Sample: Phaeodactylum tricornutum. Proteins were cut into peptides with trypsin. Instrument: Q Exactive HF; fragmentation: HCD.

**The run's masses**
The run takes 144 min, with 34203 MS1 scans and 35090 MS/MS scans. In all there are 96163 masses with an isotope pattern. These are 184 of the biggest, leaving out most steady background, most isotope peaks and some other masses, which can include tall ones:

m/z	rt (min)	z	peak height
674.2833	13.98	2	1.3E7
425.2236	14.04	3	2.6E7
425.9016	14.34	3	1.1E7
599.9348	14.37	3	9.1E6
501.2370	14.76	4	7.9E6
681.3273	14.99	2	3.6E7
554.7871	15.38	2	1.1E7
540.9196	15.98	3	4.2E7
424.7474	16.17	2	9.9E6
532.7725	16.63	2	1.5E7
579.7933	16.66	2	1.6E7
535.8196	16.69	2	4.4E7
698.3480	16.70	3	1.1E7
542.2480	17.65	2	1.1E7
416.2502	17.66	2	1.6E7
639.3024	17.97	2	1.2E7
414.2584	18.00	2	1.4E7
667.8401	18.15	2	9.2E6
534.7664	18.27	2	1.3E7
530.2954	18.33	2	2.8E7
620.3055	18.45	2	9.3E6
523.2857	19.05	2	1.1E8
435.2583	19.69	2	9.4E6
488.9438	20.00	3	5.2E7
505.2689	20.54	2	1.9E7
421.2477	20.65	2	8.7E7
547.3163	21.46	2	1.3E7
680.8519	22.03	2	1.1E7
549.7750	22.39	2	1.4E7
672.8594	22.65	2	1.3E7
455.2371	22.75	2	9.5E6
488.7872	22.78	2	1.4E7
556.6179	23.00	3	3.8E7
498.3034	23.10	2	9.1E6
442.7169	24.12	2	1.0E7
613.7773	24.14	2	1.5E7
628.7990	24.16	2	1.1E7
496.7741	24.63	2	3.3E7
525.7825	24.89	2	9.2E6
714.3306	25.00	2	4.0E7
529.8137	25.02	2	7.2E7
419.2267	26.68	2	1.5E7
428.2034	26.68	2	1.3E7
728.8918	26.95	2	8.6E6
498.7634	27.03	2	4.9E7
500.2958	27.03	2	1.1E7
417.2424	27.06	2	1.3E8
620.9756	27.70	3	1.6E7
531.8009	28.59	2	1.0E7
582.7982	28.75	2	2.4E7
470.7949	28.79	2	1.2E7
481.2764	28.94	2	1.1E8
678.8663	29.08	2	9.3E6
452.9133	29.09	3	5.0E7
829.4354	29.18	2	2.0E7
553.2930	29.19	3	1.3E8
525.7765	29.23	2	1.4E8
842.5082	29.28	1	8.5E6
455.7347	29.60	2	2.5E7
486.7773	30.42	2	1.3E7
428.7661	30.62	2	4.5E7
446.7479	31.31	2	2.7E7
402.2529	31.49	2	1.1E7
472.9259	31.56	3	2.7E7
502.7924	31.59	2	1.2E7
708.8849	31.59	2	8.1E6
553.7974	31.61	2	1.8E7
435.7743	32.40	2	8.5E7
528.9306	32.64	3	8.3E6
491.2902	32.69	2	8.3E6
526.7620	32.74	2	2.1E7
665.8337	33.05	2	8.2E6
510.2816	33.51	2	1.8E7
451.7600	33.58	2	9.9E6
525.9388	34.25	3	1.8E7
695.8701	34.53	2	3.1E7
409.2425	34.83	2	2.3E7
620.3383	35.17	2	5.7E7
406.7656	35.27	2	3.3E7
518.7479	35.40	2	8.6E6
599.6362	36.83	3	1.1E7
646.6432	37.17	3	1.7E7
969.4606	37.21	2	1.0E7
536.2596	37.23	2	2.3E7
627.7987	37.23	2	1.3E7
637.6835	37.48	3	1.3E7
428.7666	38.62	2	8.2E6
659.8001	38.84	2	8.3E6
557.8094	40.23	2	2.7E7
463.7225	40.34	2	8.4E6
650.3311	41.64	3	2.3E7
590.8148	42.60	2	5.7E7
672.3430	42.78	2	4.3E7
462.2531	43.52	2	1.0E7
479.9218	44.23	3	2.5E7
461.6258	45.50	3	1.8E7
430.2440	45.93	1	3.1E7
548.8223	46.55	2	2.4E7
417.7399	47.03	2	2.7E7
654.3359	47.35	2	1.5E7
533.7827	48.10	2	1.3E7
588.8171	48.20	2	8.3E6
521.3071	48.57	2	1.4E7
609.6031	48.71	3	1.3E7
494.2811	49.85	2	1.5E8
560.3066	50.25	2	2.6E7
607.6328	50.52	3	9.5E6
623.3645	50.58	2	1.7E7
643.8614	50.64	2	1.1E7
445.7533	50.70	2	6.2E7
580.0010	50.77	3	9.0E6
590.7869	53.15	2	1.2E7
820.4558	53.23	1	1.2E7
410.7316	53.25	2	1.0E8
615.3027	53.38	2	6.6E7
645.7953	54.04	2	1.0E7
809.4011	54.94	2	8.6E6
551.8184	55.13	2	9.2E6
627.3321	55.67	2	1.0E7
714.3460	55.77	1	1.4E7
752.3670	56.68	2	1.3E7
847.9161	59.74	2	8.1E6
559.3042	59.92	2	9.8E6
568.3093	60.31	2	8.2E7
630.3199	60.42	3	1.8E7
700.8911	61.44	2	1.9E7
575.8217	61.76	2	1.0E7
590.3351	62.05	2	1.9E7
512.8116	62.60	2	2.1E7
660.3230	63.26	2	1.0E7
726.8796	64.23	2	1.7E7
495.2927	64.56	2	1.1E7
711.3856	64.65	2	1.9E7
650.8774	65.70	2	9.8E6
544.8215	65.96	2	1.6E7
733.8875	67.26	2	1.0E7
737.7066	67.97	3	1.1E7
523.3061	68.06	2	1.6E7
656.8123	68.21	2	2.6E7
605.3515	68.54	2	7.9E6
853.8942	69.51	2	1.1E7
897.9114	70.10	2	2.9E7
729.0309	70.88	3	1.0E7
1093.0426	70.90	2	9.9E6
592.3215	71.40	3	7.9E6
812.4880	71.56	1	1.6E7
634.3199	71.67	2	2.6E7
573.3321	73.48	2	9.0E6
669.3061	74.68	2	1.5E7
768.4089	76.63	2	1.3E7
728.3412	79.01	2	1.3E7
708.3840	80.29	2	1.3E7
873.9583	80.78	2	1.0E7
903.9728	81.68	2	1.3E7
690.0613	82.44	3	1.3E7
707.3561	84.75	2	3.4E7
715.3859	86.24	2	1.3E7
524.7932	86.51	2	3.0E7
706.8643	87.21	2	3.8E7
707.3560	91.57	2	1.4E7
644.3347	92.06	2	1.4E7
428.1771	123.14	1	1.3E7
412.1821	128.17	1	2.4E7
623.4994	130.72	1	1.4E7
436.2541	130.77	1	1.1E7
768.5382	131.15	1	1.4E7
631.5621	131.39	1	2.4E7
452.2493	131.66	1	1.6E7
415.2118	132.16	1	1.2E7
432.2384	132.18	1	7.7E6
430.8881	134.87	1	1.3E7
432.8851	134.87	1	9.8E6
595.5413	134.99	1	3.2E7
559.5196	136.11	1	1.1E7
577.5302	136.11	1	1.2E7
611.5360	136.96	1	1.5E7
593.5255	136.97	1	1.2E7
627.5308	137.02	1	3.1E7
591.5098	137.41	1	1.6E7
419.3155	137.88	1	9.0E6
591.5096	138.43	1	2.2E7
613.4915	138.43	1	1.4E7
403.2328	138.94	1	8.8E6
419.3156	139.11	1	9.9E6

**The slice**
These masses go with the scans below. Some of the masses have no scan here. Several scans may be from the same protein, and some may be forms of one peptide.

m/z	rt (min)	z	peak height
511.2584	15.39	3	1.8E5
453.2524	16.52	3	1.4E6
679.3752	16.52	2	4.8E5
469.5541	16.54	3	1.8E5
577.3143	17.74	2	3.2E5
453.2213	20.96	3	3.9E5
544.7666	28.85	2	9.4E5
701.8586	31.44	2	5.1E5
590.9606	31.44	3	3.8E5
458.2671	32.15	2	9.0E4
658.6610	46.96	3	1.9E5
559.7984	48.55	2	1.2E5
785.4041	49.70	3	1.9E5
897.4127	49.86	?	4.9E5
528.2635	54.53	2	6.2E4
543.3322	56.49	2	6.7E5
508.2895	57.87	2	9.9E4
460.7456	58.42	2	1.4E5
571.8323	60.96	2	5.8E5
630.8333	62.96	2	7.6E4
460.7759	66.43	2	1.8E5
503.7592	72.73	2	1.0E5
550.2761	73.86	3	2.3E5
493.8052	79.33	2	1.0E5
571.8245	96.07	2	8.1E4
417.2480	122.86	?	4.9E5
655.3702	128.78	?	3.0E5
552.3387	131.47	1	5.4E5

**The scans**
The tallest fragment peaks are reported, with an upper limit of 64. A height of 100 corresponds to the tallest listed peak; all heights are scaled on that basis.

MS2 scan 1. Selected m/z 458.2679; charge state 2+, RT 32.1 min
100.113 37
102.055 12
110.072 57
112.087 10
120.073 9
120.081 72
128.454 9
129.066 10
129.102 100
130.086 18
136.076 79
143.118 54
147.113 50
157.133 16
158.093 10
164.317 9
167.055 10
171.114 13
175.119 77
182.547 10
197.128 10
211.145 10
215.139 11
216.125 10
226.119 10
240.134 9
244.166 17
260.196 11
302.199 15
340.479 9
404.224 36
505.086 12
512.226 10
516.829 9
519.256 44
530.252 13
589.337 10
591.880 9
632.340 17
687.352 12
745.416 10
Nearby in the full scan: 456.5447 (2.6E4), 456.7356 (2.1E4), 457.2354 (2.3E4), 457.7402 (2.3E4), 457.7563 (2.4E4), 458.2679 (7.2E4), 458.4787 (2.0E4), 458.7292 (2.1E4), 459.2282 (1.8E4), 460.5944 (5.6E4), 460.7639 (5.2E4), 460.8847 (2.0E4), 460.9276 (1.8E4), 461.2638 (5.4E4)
Proposed sequence: GLIIDTQR
P(correct): 0.90
Protein: 5'-nucleotidase (PTTT1_LOCUS2021, A0A8J9T4I3)
Assignments:
112.09: immonium R-NH3
143.12: a2
158.09: y1-NH3
171.11: b2
175.12: y1
404.22: y3
519.26: y4
632.34: y5
745.42: y6

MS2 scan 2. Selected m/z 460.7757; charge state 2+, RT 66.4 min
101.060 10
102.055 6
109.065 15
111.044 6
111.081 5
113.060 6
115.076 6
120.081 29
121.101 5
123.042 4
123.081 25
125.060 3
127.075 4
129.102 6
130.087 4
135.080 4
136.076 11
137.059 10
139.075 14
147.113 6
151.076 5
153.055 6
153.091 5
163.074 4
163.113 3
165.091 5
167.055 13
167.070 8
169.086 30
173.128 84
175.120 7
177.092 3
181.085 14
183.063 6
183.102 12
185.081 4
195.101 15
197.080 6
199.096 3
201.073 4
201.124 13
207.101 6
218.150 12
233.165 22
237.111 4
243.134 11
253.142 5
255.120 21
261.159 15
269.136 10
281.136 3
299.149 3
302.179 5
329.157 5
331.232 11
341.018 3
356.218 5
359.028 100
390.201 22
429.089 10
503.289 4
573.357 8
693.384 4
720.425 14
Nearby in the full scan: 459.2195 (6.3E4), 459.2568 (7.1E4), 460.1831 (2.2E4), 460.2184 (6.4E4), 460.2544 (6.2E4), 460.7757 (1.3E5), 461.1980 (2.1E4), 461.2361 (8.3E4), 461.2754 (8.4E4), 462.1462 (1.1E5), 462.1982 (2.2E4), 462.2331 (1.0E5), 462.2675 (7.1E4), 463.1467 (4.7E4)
Proposed sequence: SLFIEIAK
P(correct): 0.99
Protein: Uncharacterized protein (Rab5a, B7FSB0)
Assignments:
102.06: immonium E
120.08: immonium F
129.10: y1-H2O
130.09: y1-NH3
147.11: y1
173.13: a2
201.12: b2
218.15: y2
331.23: y3
356.22: int IEI
390.20: int FIE
573.36: y5
720.43: y6

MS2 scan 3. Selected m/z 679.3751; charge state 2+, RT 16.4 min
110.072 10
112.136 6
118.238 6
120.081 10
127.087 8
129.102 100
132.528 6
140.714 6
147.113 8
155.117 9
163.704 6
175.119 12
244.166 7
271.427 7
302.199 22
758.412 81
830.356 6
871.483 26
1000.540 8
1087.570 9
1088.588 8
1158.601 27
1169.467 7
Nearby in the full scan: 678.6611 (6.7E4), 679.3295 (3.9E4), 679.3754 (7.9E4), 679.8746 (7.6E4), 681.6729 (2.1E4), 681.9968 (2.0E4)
Proposed sequence: KAASELPATASGVR
P(correct): 0.90
Protein: Glutathione peroxidase (PHATRDRAFT_50476, B7GE81)
Assignments:
175.12: y1
758.41: y8
871.48: y9
1000.54: y10
1087.57: y11
1158.60: y12

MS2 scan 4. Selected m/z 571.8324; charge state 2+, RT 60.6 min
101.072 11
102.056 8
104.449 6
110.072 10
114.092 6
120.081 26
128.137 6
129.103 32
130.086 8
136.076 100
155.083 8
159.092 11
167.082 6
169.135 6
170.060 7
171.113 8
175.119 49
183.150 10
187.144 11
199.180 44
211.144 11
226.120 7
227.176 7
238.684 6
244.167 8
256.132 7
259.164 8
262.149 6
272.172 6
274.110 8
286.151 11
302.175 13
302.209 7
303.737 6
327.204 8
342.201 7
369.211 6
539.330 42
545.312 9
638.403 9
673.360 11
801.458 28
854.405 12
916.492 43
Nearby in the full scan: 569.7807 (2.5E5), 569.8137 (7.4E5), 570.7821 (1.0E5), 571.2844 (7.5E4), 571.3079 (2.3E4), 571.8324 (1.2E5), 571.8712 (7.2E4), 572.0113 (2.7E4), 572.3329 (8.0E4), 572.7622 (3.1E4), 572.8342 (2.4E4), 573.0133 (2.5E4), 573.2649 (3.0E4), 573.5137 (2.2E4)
Proposed sequence: IIDYVPIGPR
P(correct): 0.99
Protein: Vesicle-fusing ATPase (PHATRDRAFT_12620, B7G0L9)
Assignments:
136.08: immonium Y
155.08: int GP
171.11: int IG
175.12: y1
183.15: int PI-CO
199.18: a2
211.14: int PI
227.18: b2
272.17: y2
342.20: b3
539.33: y5
638.40: y6
801.46: y7
916.49: y8

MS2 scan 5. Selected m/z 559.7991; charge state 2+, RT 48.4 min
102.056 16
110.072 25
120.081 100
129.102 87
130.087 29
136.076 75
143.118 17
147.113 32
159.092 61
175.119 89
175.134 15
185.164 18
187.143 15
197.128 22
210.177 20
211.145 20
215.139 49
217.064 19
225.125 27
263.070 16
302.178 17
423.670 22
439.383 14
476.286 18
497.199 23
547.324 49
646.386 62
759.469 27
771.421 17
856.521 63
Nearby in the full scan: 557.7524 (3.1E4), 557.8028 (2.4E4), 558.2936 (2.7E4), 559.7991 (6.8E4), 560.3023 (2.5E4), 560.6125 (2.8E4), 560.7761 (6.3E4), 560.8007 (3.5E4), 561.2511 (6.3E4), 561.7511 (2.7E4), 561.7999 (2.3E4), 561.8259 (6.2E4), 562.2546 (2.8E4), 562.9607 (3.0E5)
Proposed sequence: M(ox)DPLVASLTR
P(correct): 0.99
Protein: Uncharacterized protein (PHATRDRAFT_33952, B7FUB6)
Assignments:
175.12: y1
263.07: b2
476.29: y4
547.32: y5
646.39: y6
759.47: y7
856.52: y8

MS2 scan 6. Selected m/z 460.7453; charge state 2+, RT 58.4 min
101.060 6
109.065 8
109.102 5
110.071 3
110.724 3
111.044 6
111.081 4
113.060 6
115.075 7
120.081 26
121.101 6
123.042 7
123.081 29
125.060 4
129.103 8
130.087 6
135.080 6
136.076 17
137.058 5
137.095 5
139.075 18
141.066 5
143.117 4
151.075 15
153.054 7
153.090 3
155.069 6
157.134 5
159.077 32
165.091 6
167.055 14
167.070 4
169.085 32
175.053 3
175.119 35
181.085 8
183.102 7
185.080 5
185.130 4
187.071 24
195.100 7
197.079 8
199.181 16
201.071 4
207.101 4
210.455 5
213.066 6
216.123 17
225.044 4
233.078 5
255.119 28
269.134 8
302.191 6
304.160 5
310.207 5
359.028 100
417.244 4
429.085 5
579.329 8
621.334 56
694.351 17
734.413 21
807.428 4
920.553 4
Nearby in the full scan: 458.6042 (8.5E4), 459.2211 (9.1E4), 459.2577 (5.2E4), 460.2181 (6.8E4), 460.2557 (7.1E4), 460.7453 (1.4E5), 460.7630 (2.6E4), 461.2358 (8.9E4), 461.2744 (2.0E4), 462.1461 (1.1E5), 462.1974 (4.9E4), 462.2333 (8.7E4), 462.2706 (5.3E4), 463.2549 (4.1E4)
Proposed sequence: DALGFIER
P(correct): 0.98
Protein: Long-chain acyl-CoA synthetase 3 (U5TRJ3)
Assignments:
120.08: immonium F
159.08: a2
175.12: y1
187.07: b2
304.16: y2
417.24: y3
621.33: y5
734.41: y6

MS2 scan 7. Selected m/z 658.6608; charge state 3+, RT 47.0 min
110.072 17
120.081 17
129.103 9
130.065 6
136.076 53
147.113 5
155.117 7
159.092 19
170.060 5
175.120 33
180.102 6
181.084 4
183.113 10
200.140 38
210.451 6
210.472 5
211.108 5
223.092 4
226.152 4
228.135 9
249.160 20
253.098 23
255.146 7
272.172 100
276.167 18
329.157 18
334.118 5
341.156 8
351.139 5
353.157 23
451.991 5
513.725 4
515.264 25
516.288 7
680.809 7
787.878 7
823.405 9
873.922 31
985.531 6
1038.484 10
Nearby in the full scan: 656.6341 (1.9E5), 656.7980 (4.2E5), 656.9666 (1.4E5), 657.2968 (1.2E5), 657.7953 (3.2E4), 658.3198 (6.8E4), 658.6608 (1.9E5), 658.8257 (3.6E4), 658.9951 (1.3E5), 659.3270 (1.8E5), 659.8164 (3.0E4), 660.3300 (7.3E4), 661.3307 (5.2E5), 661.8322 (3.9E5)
Proposed sequence: NLTATLSEDNQDRPFPR
P(correct): 0.99
Protein: BSD domain-containing protein (PHATRDRAFT_46484, B7G1E0)
Assignments:
120.08: immonium F
175.12: y1
200.14: a2
211.11: b2-NH3
228.14: b2
255.15: y2-NH3
272.17: y2
515.26: y8^2+
516.29: y4
680.81: y11^2+
787.88: y13^2+
823.41: y14^2+
873.92: y15^2+

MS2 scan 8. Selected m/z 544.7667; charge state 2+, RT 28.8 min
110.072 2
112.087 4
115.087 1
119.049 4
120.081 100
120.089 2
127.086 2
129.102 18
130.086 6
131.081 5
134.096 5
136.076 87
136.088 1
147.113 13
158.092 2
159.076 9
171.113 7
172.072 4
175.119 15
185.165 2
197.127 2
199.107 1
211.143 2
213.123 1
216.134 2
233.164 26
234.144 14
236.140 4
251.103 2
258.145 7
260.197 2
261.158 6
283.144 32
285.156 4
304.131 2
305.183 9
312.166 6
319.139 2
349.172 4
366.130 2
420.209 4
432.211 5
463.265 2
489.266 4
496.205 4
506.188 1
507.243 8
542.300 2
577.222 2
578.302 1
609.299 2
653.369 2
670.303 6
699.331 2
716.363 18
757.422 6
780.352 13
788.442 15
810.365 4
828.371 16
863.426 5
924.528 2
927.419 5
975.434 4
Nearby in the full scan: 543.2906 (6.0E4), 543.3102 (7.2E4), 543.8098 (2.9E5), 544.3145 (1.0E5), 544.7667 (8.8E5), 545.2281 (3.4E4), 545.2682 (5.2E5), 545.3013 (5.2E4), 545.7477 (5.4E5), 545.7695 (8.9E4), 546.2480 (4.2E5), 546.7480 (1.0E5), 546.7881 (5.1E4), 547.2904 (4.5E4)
Proposed sequence: LFGTYSDASK
P(correct): 0.99
Protein: Long-chain acyl-CoA synthetase 3 (U5TRJ3)
Assignments:
120.08: immonium F
129.10: y1-H2O
130.09: y1-NH3
131.08: int GT-CO
136.08: immonium Y
147.11: y1
159.08: int GT
216.13: y2-H2O
233.16: a2
234.14: y2
251.10: int YS
261.16: b2
305.18: y3
366.13: int YSD
420.21: y4
507.24: y5
670.30: y6
810.37: y8-H2O
828.37: y8
975.43: y9

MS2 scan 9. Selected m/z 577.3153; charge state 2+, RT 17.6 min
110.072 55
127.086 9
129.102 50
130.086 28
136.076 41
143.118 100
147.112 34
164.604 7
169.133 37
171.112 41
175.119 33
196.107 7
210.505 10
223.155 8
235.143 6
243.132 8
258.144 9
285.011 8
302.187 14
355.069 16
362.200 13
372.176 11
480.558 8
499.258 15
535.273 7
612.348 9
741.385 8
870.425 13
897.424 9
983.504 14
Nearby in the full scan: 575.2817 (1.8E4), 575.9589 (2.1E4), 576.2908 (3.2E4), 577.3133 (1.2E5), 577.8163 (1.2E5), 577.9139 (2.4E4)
Proposed sequence: AVLEEIHSQK
P(correct): 0.99
Protein: Uncharacterized protein (PTTT1_LOCUS55746, A0A8J9X816)
Assignments:
110.07: immonium H
129.10: y1-H2O
130.09: y1-NH3
143.12: a2
147.11: y1
171.11: b2
243.13: int LE
258.14: y2-NH3
362.20: y3
372.18: int LEE
499.26: y4
612.35: y5
741.39: y6
870.43: y7
983.50: y8

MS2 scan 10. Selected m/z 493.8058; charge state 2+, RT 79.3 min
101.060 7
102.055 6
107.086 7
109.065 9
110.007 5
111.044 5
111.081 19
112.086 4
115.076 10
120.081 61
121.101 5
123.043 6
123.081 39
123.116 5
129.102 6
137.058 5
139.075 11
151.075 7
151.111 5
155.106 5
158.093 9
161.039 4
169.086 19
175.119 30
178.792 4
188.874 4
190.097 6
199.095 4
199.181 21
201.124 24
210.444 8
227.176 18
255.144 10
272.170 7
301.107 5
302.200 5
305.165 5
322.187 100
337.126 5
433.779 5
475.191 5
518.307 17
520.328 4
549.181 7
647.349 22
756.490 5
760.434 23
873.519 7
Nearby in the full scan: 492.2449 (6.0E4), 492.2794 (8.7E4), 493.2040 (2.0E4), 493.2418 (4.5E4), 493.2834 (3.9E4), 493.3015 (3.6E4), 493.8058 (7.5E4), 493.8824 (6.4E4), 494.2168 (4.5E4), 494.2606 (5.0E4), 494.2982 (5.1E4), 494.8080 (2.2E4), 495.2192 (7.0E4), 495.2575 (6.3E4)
Proposed sequence: ILLEFVPR
P(correct): 0.99
Protein: Uncharacterized protein (PTTT1_LOCUS3458, A0A8J9X0F6)
Assignments:
102.06: immonium E
112.09: immonium R-NH3
120.08: immonium F
158.09: y1-NH3
175.12: y1
199.18: a2
227.18: b2
255.14: y2-NH3
272.17: y2
518.31: y4
647.35: y5
760.43: y6
873.52: y7

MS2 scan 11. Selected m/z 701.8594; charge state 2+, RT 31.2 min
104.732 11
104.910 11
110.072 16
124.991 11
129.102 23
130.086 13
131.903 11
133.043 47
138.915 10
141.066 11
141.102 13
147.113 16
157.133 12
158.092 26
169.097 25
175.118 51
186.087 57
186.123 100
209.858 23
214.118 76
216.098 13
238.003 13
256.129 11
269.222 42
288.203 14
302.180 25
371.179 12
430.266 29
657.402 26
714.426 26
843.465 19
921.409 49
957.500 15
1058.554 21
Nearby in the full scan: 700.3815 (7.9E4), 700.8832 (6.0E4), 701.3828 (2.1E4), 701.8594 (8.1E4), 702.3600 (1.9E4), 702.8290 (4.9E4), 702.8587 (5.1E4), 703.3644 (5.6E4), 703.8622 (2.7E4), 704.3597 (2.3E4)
Proposed sequence: LAC(cam)TNEGAGQILR
P(correct): 0.99
Protein: Uncharacterized protein (PTTT1_LOCUS7165, A0A8J9TEY1)
Assignments:
133.04: immonium C(cam)
157.13: a2
158.09: y1-NH3
175.12: y1
186.09: int GAG
288.20: y2
657.40: y6
714.43: y7
843.47: y8
957.50: y9
1058.55: y10

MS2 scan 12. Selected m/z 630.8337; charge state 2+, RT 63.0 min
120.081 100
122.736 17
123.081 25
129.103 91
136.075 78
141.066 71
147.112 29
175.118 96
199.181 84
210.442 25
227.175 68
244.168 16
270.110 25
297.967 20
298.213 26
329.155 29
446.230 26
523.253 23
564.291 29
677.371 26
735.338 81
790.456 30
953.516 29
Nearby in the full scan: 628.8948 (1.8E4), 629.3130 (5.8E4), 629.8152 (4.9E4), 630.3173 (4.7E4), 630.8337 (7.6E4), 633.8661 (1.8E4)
Proposed sequence: IIALDPDNFSR
P(correct): 0.98
Protein: Uncharacterized protein (PTTT1_LOCUS49866, A0A8J9X9R3)
Assignments:
120.08: immonium F
175.12: y1
199.18: a2
227.18: b2
298.21: b3
523.25: y4
735.34: y6

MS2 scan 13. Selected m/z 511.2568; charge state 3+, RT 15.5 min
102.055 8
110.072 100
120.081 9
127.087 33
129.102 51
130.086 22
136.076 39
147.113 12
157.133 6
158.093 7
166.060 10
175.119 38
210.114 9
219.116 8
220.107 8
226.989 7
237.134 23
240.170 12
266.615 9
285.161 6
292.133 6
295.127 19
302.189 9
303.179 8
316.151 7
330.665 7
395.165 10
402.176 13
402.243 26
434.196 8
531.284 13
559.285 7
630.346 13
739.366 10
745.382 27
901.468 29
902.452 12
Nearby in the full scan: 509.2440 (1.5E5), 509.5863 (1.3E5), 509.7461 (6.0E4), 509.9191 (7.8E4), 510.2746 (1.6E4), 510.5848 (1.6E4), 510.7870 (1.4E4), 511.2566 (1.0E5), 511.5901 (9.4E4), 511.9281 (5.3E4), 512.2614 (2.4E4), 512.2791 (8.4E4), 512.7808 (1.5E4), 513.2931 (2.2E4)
Proposed sequence: VHGEAHGVDVEVAGR
P(correct): 0.99
Protein: Lipase (PHATRDRAFT_49386, B7GAF2)
Assignments:
102.06: immonium E
110.07: immonium H
158.09: y1-NH3
175.12: y1
237.13: b2
303.18: y3
316.15: b6^2+
395.17: int HGEA
402.24: y4
531.28: y5
630.35: y6
745.38: y7
901.47: y9

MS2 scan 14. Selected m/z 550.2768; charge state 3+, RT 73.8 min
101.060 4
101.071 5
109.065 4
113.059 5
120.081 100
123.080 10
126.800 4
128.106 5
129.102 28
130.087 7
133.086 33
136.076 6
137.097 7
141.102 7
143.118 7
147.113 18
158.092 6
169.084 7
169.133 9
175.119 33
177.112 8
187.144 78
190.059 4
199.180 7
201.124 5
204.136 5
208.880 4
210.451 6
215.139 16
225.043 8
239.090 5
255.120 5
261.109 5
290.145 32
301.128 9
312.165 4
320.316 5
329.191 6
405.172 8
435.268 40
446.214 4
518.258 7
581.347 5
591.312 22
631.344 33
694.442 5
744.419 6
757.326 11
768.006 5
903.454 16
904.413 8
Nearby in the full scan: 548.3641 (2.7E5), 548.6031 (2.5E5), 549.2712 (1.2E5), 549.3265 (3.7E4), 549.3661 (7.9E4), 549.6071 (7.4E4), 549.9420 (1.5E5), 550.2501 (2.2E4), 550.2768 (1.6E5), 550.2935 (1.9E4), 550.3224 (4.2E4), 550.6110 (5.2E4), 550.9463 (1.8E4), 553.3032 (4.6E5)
Proposed sequence: unidentified

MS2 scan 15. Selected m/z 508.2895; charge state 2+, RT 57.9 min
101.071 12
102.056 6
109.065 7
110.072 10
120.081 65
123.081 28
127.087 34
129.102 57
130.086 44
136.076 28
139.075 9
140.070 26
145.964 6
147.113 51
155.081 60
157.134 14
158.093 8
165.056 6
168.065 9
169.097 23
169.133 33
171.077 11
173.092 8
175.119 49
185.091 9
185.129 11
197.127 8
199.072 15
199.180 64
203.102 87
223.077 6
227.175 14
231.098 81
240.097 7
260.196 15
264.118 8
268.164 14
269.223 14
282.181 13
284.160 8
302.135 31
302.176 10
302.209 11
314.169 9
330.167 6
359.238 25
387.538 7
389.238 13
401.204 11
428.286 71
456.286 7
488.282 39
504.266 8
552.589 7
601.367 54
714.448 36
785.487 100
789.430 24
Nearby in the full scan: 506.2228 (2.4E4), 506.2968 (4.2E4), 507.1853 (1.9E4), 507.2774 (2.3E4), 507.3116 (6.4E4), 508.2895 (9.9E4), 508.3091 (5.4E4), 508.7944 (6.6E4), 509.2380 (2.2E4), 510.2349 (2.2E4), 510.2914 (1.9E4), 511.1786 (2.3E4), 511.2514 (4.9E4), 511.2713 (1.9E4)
Proposed sequence: TEALIEALR
P(correct): 0.90
Protein: Uncharacterized protein (PTTT1_LOCUS12779, A0A8J9X1P6)
Assignments:
102.06: immonium E
158.09: y1-NH3
175.12: y1
203.10: a2
231.10: b2
302.14: b3
314.17: int EAL
359.24: y3
488.28: y4
601.37: y5
714.45: y6
785.49: y7

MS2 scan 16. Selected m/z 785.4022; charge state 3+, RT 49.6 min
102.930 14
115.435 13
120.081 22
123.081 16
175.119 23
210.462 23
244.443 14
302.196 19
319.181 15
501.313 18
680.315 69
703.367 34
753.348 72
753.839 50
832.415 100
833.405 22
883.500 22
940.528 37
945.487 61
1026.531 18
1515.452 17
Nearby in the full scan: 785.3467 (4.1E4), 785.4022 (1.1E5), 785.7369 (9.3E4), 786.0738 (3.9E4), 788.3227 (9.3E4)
Proposed sequence: ISSRPVATAGPEDQLESDAALAR
P(correct): 0.90
Protein: CUE domain-containing protein (PTTT1_LOCUS3880, A0A8J9RYQ3)
Assignments:
175.12: y1
501.31: y5
703.37: y7
832.42: y8
883.50: b9
940.53: b10
945.49: y9

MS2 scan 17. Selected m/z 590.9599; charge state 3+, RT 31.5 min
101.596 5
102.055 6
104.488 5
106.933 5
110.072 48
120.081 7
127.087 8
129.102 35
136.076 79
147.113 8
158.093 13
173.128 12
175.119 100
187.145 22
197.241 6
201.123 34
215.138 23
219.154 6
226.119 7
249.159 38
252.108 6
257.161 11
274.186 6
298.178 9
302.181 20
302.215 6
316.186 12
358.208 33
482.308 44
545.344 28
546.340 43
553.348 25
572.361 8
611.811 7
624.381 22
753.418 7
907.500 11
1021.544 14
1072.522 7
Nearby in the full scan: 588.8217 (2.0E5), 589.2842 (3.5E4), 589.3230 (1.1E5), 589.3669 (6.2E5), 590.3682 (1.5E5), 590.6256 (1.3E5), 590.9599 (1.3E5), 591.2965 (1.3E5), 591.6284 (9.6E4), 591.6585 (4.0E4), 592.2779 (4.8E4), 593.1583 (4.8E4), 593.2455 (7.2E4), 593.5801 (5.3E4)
Proposed sequence: IYDGVHNAM(ox)EAAPPLR as its M+1 isotope
P(correct): 0.90
Protein: Long-chain acyl-CoA synthetase 3 (U5TRJ3)
Assignments:
102.06: immonium E
110.07: immonium H
136.08: immonium Y
158.09: y1-NH3
175.12: y1
249.16: a2
252.11: int HN
482.31: y4
553.35: y5
611.81: y11^2+
624.38: y6
753.42: y7
907.50: y9-CH4SO
1021.54: y10-CH4SO

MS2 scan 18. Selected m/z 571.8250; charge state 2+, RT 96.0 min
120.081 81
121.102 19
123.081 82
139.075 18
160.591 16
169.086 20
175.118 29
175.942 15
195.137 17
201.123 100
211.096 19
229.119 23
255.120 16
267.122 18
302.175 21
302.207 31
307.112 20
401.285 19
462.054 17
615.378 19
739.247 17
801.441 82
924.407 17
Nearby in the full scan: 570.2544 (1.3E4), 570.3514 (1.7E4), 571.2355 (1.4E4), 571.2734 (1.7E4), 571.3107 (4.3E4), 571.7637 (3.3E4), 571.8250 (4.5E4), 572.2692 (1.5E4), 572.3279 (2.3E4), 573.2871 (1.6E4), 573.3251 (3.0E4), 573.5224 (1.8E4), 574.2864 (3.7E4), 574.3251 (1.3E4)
Proposed sequence: DLLGEVDILR
P(correct): 0.99
Protein: Uncharacterized protein (PTTT1_LOCUS12779, A0A8J9X1P6)
Assignments:
175.12: y1
201.12: a2
229.12: b2
401.29: y3
615.38: y5
801.44: y7

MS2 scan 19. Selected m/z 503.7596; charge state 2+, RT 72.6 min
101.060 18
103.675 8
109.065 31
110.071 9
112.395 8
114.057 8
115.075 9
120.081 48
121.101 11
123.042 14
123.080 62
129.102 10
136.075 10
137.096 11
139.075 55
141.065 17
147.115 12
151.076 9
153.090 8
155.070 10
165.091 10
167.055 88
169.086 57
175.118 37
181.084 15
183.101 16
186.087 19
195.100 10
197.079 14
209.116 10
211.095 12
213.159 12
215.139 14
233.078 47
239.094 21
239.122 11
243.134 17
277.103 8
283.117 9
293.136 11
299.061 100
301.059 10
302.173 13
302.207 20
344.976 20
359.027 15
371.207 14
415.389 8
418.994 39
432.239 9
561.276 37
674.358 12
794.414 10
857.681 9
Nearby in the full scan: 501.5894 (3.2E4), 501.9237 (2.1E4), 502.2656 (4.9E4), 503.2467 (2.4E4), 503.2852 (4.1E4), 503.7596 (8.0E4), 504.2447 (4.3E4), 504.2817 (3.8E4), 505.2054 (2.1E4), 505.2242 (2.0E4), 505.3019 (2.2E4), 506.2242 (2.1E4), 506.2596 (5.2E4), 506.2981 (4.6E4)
Proposed sequence: ANFLEAWR
P(correct): 0.90
Protein: Glutathione peroxidase (PHATRDRAFT_50476, B7GE81)
Assignments:
120.08: immonium F
175.12: y1
186.09: b2
432.24: y3
561.28: y4
674.36: y5

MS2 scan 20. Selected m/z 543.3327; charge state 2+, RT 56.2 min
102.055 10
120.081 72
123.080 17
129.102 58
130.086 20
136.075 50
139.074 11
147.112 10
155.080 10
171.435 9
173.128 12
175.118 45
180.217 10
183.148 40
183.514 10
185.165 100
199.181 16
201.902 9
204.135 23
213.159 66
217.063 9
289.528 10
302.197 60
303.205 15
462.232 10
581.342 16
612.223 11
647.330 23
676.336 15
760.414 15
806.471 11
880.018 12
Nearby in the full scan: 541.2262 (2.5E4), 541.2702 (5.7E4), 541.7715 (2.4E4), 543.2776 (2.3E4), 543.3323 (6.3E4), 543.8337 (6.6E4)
Proposed sequence: LVLLGDTAVGK
P(correct): 0.99
Protein: Uncharacterized protein (Rab5a, B7FSB0)
Assignments:
129.10: y1-H2O
130.09: y1-NH3
147.11: y1
185.17: a2
204.14: y2
213.16: b2
303.21: y3
647.33: y7
760.41: y8

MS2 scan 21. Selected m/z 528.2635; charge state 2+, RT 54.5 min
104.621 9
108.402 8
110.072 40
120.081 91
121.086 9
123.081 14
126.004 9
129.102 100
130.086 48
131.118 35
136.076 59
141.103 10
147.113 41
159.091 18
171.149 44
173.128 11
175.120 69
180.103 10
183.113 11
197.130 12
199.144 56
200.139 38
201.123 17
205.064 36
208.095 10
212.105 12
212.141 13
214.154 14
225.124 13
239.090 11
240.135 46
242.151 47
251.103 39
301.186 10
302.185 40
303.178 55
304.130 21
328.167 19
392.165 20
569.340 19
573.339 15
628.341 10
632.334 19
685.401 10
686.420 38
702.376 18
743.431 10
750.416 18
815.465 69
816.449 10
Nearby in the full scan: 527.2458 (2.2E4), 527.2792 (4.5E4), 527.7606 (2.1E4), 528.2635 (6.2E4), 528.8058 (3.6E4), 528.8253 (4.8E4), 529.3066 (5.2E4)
Proposed sequence: unassigned

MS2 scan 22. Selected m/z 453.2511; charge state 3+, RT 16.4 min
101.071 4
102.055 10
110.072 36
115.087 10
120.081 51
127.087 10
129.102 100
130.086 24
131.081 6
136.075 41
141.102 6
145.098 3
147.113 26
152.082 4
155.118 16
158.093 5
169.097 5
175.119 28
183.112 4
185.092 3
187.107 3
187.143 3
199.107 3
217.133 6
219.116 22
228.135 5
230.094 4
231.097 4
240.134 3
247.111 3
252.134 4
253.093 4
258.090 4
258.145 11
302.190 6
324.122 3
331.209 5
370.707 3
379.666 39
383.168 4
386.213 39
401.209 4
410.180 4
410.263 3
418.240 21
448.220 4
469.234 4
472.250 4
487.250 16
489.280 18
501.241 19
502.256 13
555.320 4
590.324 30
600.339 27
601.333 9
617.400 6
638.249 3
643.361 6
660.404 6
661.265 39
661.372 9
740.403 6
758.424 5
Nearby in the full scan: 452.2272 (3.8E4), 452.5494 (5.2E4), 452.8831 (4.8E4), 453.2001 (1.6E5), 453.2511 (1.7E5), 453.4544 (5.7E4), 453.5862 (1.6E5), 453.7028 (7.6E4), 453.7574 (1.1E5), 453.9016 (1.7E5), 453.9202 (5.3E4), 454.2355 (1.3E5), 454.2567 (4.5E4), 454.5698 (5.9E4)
Proposed sequence: KAASELPATASGVR
P(correct): 0.99
Protein: Glutathione peroxidase (PHATRDRAFT_50476, B7GE81)
Assignments:
102.06: immonium E
127.09: b3-H2O^2+
158.09: y1-NH3
175.12: y1
183.11: b2-NH3
331.21: y3
370.71: y8-H2O^2+
401.21: y4-NH3
418.24: y4
469.23: b5-H2O
472.25: y5-NH3
487.25: b5
489.28: y5
590.32: y6
600.34: b6
643.36: y7-H2O
661.37: y7
740.40: y8-H2O
758.42: y8

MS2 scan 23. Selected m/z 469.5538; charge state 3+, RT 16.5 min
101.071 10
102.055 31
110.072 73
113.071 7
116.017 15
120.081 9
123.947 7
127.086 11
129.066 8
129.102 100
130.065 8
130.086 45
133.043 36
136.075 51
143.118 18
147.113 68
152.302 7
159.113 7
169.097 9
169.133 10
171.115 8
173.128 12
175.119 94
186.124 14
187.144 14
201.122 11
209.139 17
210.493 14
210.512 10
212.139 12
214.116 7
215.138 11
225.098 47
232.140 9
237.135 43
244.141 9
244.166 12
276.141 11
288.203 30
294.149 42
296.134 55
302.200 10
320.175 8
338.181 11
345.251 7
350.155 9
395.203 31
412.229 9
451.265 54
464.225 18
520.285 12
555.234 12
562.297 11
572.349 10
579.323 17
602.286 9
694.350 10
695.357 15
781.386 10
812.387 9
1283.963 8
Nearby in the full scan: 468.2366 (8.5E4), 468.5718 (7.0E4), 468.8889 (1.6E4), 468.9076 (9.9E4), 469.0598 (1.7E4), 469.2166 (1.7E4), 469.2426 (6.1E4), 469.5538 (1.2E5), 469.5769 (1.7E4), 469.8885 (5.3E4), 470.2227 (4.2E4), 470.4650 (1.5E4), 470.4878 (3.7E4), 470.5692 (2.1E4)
Proposed sequence: SHAVC(cam)ASDQYIR
P(correct): 0.99
Protein: Uncharacterized protein (PTTT1_LOCUS13695, A0A8J9SZR9)
Assignments:
101.07: immonium Q
110.07: immonium H
133.04: immonium C(cam)
136.08: immonium Y
175.12: y1
225.10: b2
288.20: y2
296.13: b3
395.20: b4
451.27: y3
555.23: b5
562.30: y4-NH3
579.32: y4
694.35: y5
781.39: y6

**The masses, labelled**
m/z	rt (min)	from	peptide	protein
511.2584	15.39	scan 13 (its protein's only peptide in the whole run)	VHGEAHGVDVEVAGR	Lipase (B7GAF2) (rests on one peptide)
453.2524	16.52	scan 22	KAASELPATASGVR	Glutathione peroxidase (B7GE81)
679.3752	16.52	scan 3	KAASELPATASGVR	Glutathione peroxidase (B7GE81)
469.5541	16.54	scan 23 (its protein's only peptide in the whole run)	SHAVC(cam)ASDQYIR	Uncharacterized protein (A0A8J9SZR9) (rests on one peptide)
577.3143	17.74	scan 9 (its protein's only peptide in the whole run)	AVLEEIHSQK	Uncharacterized protein (A0A8J9X816) (rests on one peptide)
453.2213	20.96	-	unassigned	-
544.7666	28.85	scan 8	LFGTYSDASK	Long-chain acyl-CoA synthetase 3 (U5TRJ3)
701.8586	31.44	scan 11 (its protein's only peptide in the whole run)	LAC(cam)TNEGAGQILR	Uncharacterized protein (A0A8J9TEY1) (rests on one peptide)
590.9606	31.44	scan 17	IYDGVHNAM(ox)EAAPPLR as its M+1 isotope	Long-chain acyl-CoA synthetase 3 (U5TRJ3)
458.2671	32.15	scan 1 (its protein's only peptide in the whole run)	GLIIDTQR	5'-nucleotidase (A0A8J9T4I3) (rests on one peptide)
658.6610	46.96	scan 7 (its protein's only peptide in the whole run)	NLTATLSEDNQDRPFPR	BSD domain-containing protein (B7G1E0) (rests on one peptide)
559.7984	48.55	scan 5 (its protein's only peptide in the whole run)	M(ox)DPLVASLTR	Uncharacterized protein (B7FUB6) (rests on one peptide)
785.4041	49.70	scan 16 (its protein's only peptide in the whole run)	ISSRPVATAGPEDQLESDAALAR	CUE domain-containing protein (A0A8J9RYQ3) (rests on one peptide)
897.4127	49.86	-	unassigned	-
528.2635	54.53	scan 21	unassigned	-
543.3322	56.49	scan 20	LVLLGDTAVGK	Rab5a
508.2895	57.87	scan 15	TEALIEALR	Uncharacterized protein (A0A8J9X1P6)
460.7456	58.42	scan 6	DALGFIER	Long-chain acyl-CoA synthetase 3 (U5TRJ3)
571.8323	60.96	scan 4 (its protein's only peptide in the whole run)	IIDYVPIGPR	Vesicle-fusing ATPase (B7G0L9) (rests on one peptide)
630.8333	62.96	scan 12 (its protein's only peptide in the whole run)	IIALDPDNFSR	Uncharacterized protein (A0A8J9X9R3) (rests on one peptide)
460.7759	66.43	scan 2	SLFIEIAK	Rab5a
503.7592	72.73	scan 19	ANFLEAWR	Glutathione peroxidase (B7GE81)
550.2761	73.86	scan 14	unassigned	-
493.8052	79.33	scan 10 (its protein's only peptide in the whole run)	ILLEFVPR	Uncharacterized protein (A0A8J9X0F6) (rests on one peptide)
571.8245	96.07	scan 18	DLLGEVDILR	Uncharacterized protein (A0A8J9X1P6)
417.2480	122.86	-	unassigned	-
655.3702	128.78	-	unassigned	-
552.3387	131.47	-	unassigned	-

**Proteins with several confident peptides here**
- Scans 2 and 20: 2 peptides of Uncharacterized protein (Rab5a, B7FSB0). These scans cover residues 18-28 and 167-174 of its 201 residues.
- Scans 3, 19 and 22: 2 peptides of Glutathione peroxidase (PHATRDRAFT_50476, B7GE81). These scans cover residues 143-156 and 354-361 of its 383 residues.
- Scans 6, 8 and 17: 3 peptides of Long-chain acyl-CoA synthetase 3 (U5TRJ3). These scans cover residues 102-111, 357-372 and 395-402 of its 702 residues.
- Scans 15 and 18: 2 peptides of Uncharacterized protein (PTTT1_LOCUS12779, A0A8J9X1P6). These scans cover residues 123-132 and 185-193 of its 306 residues.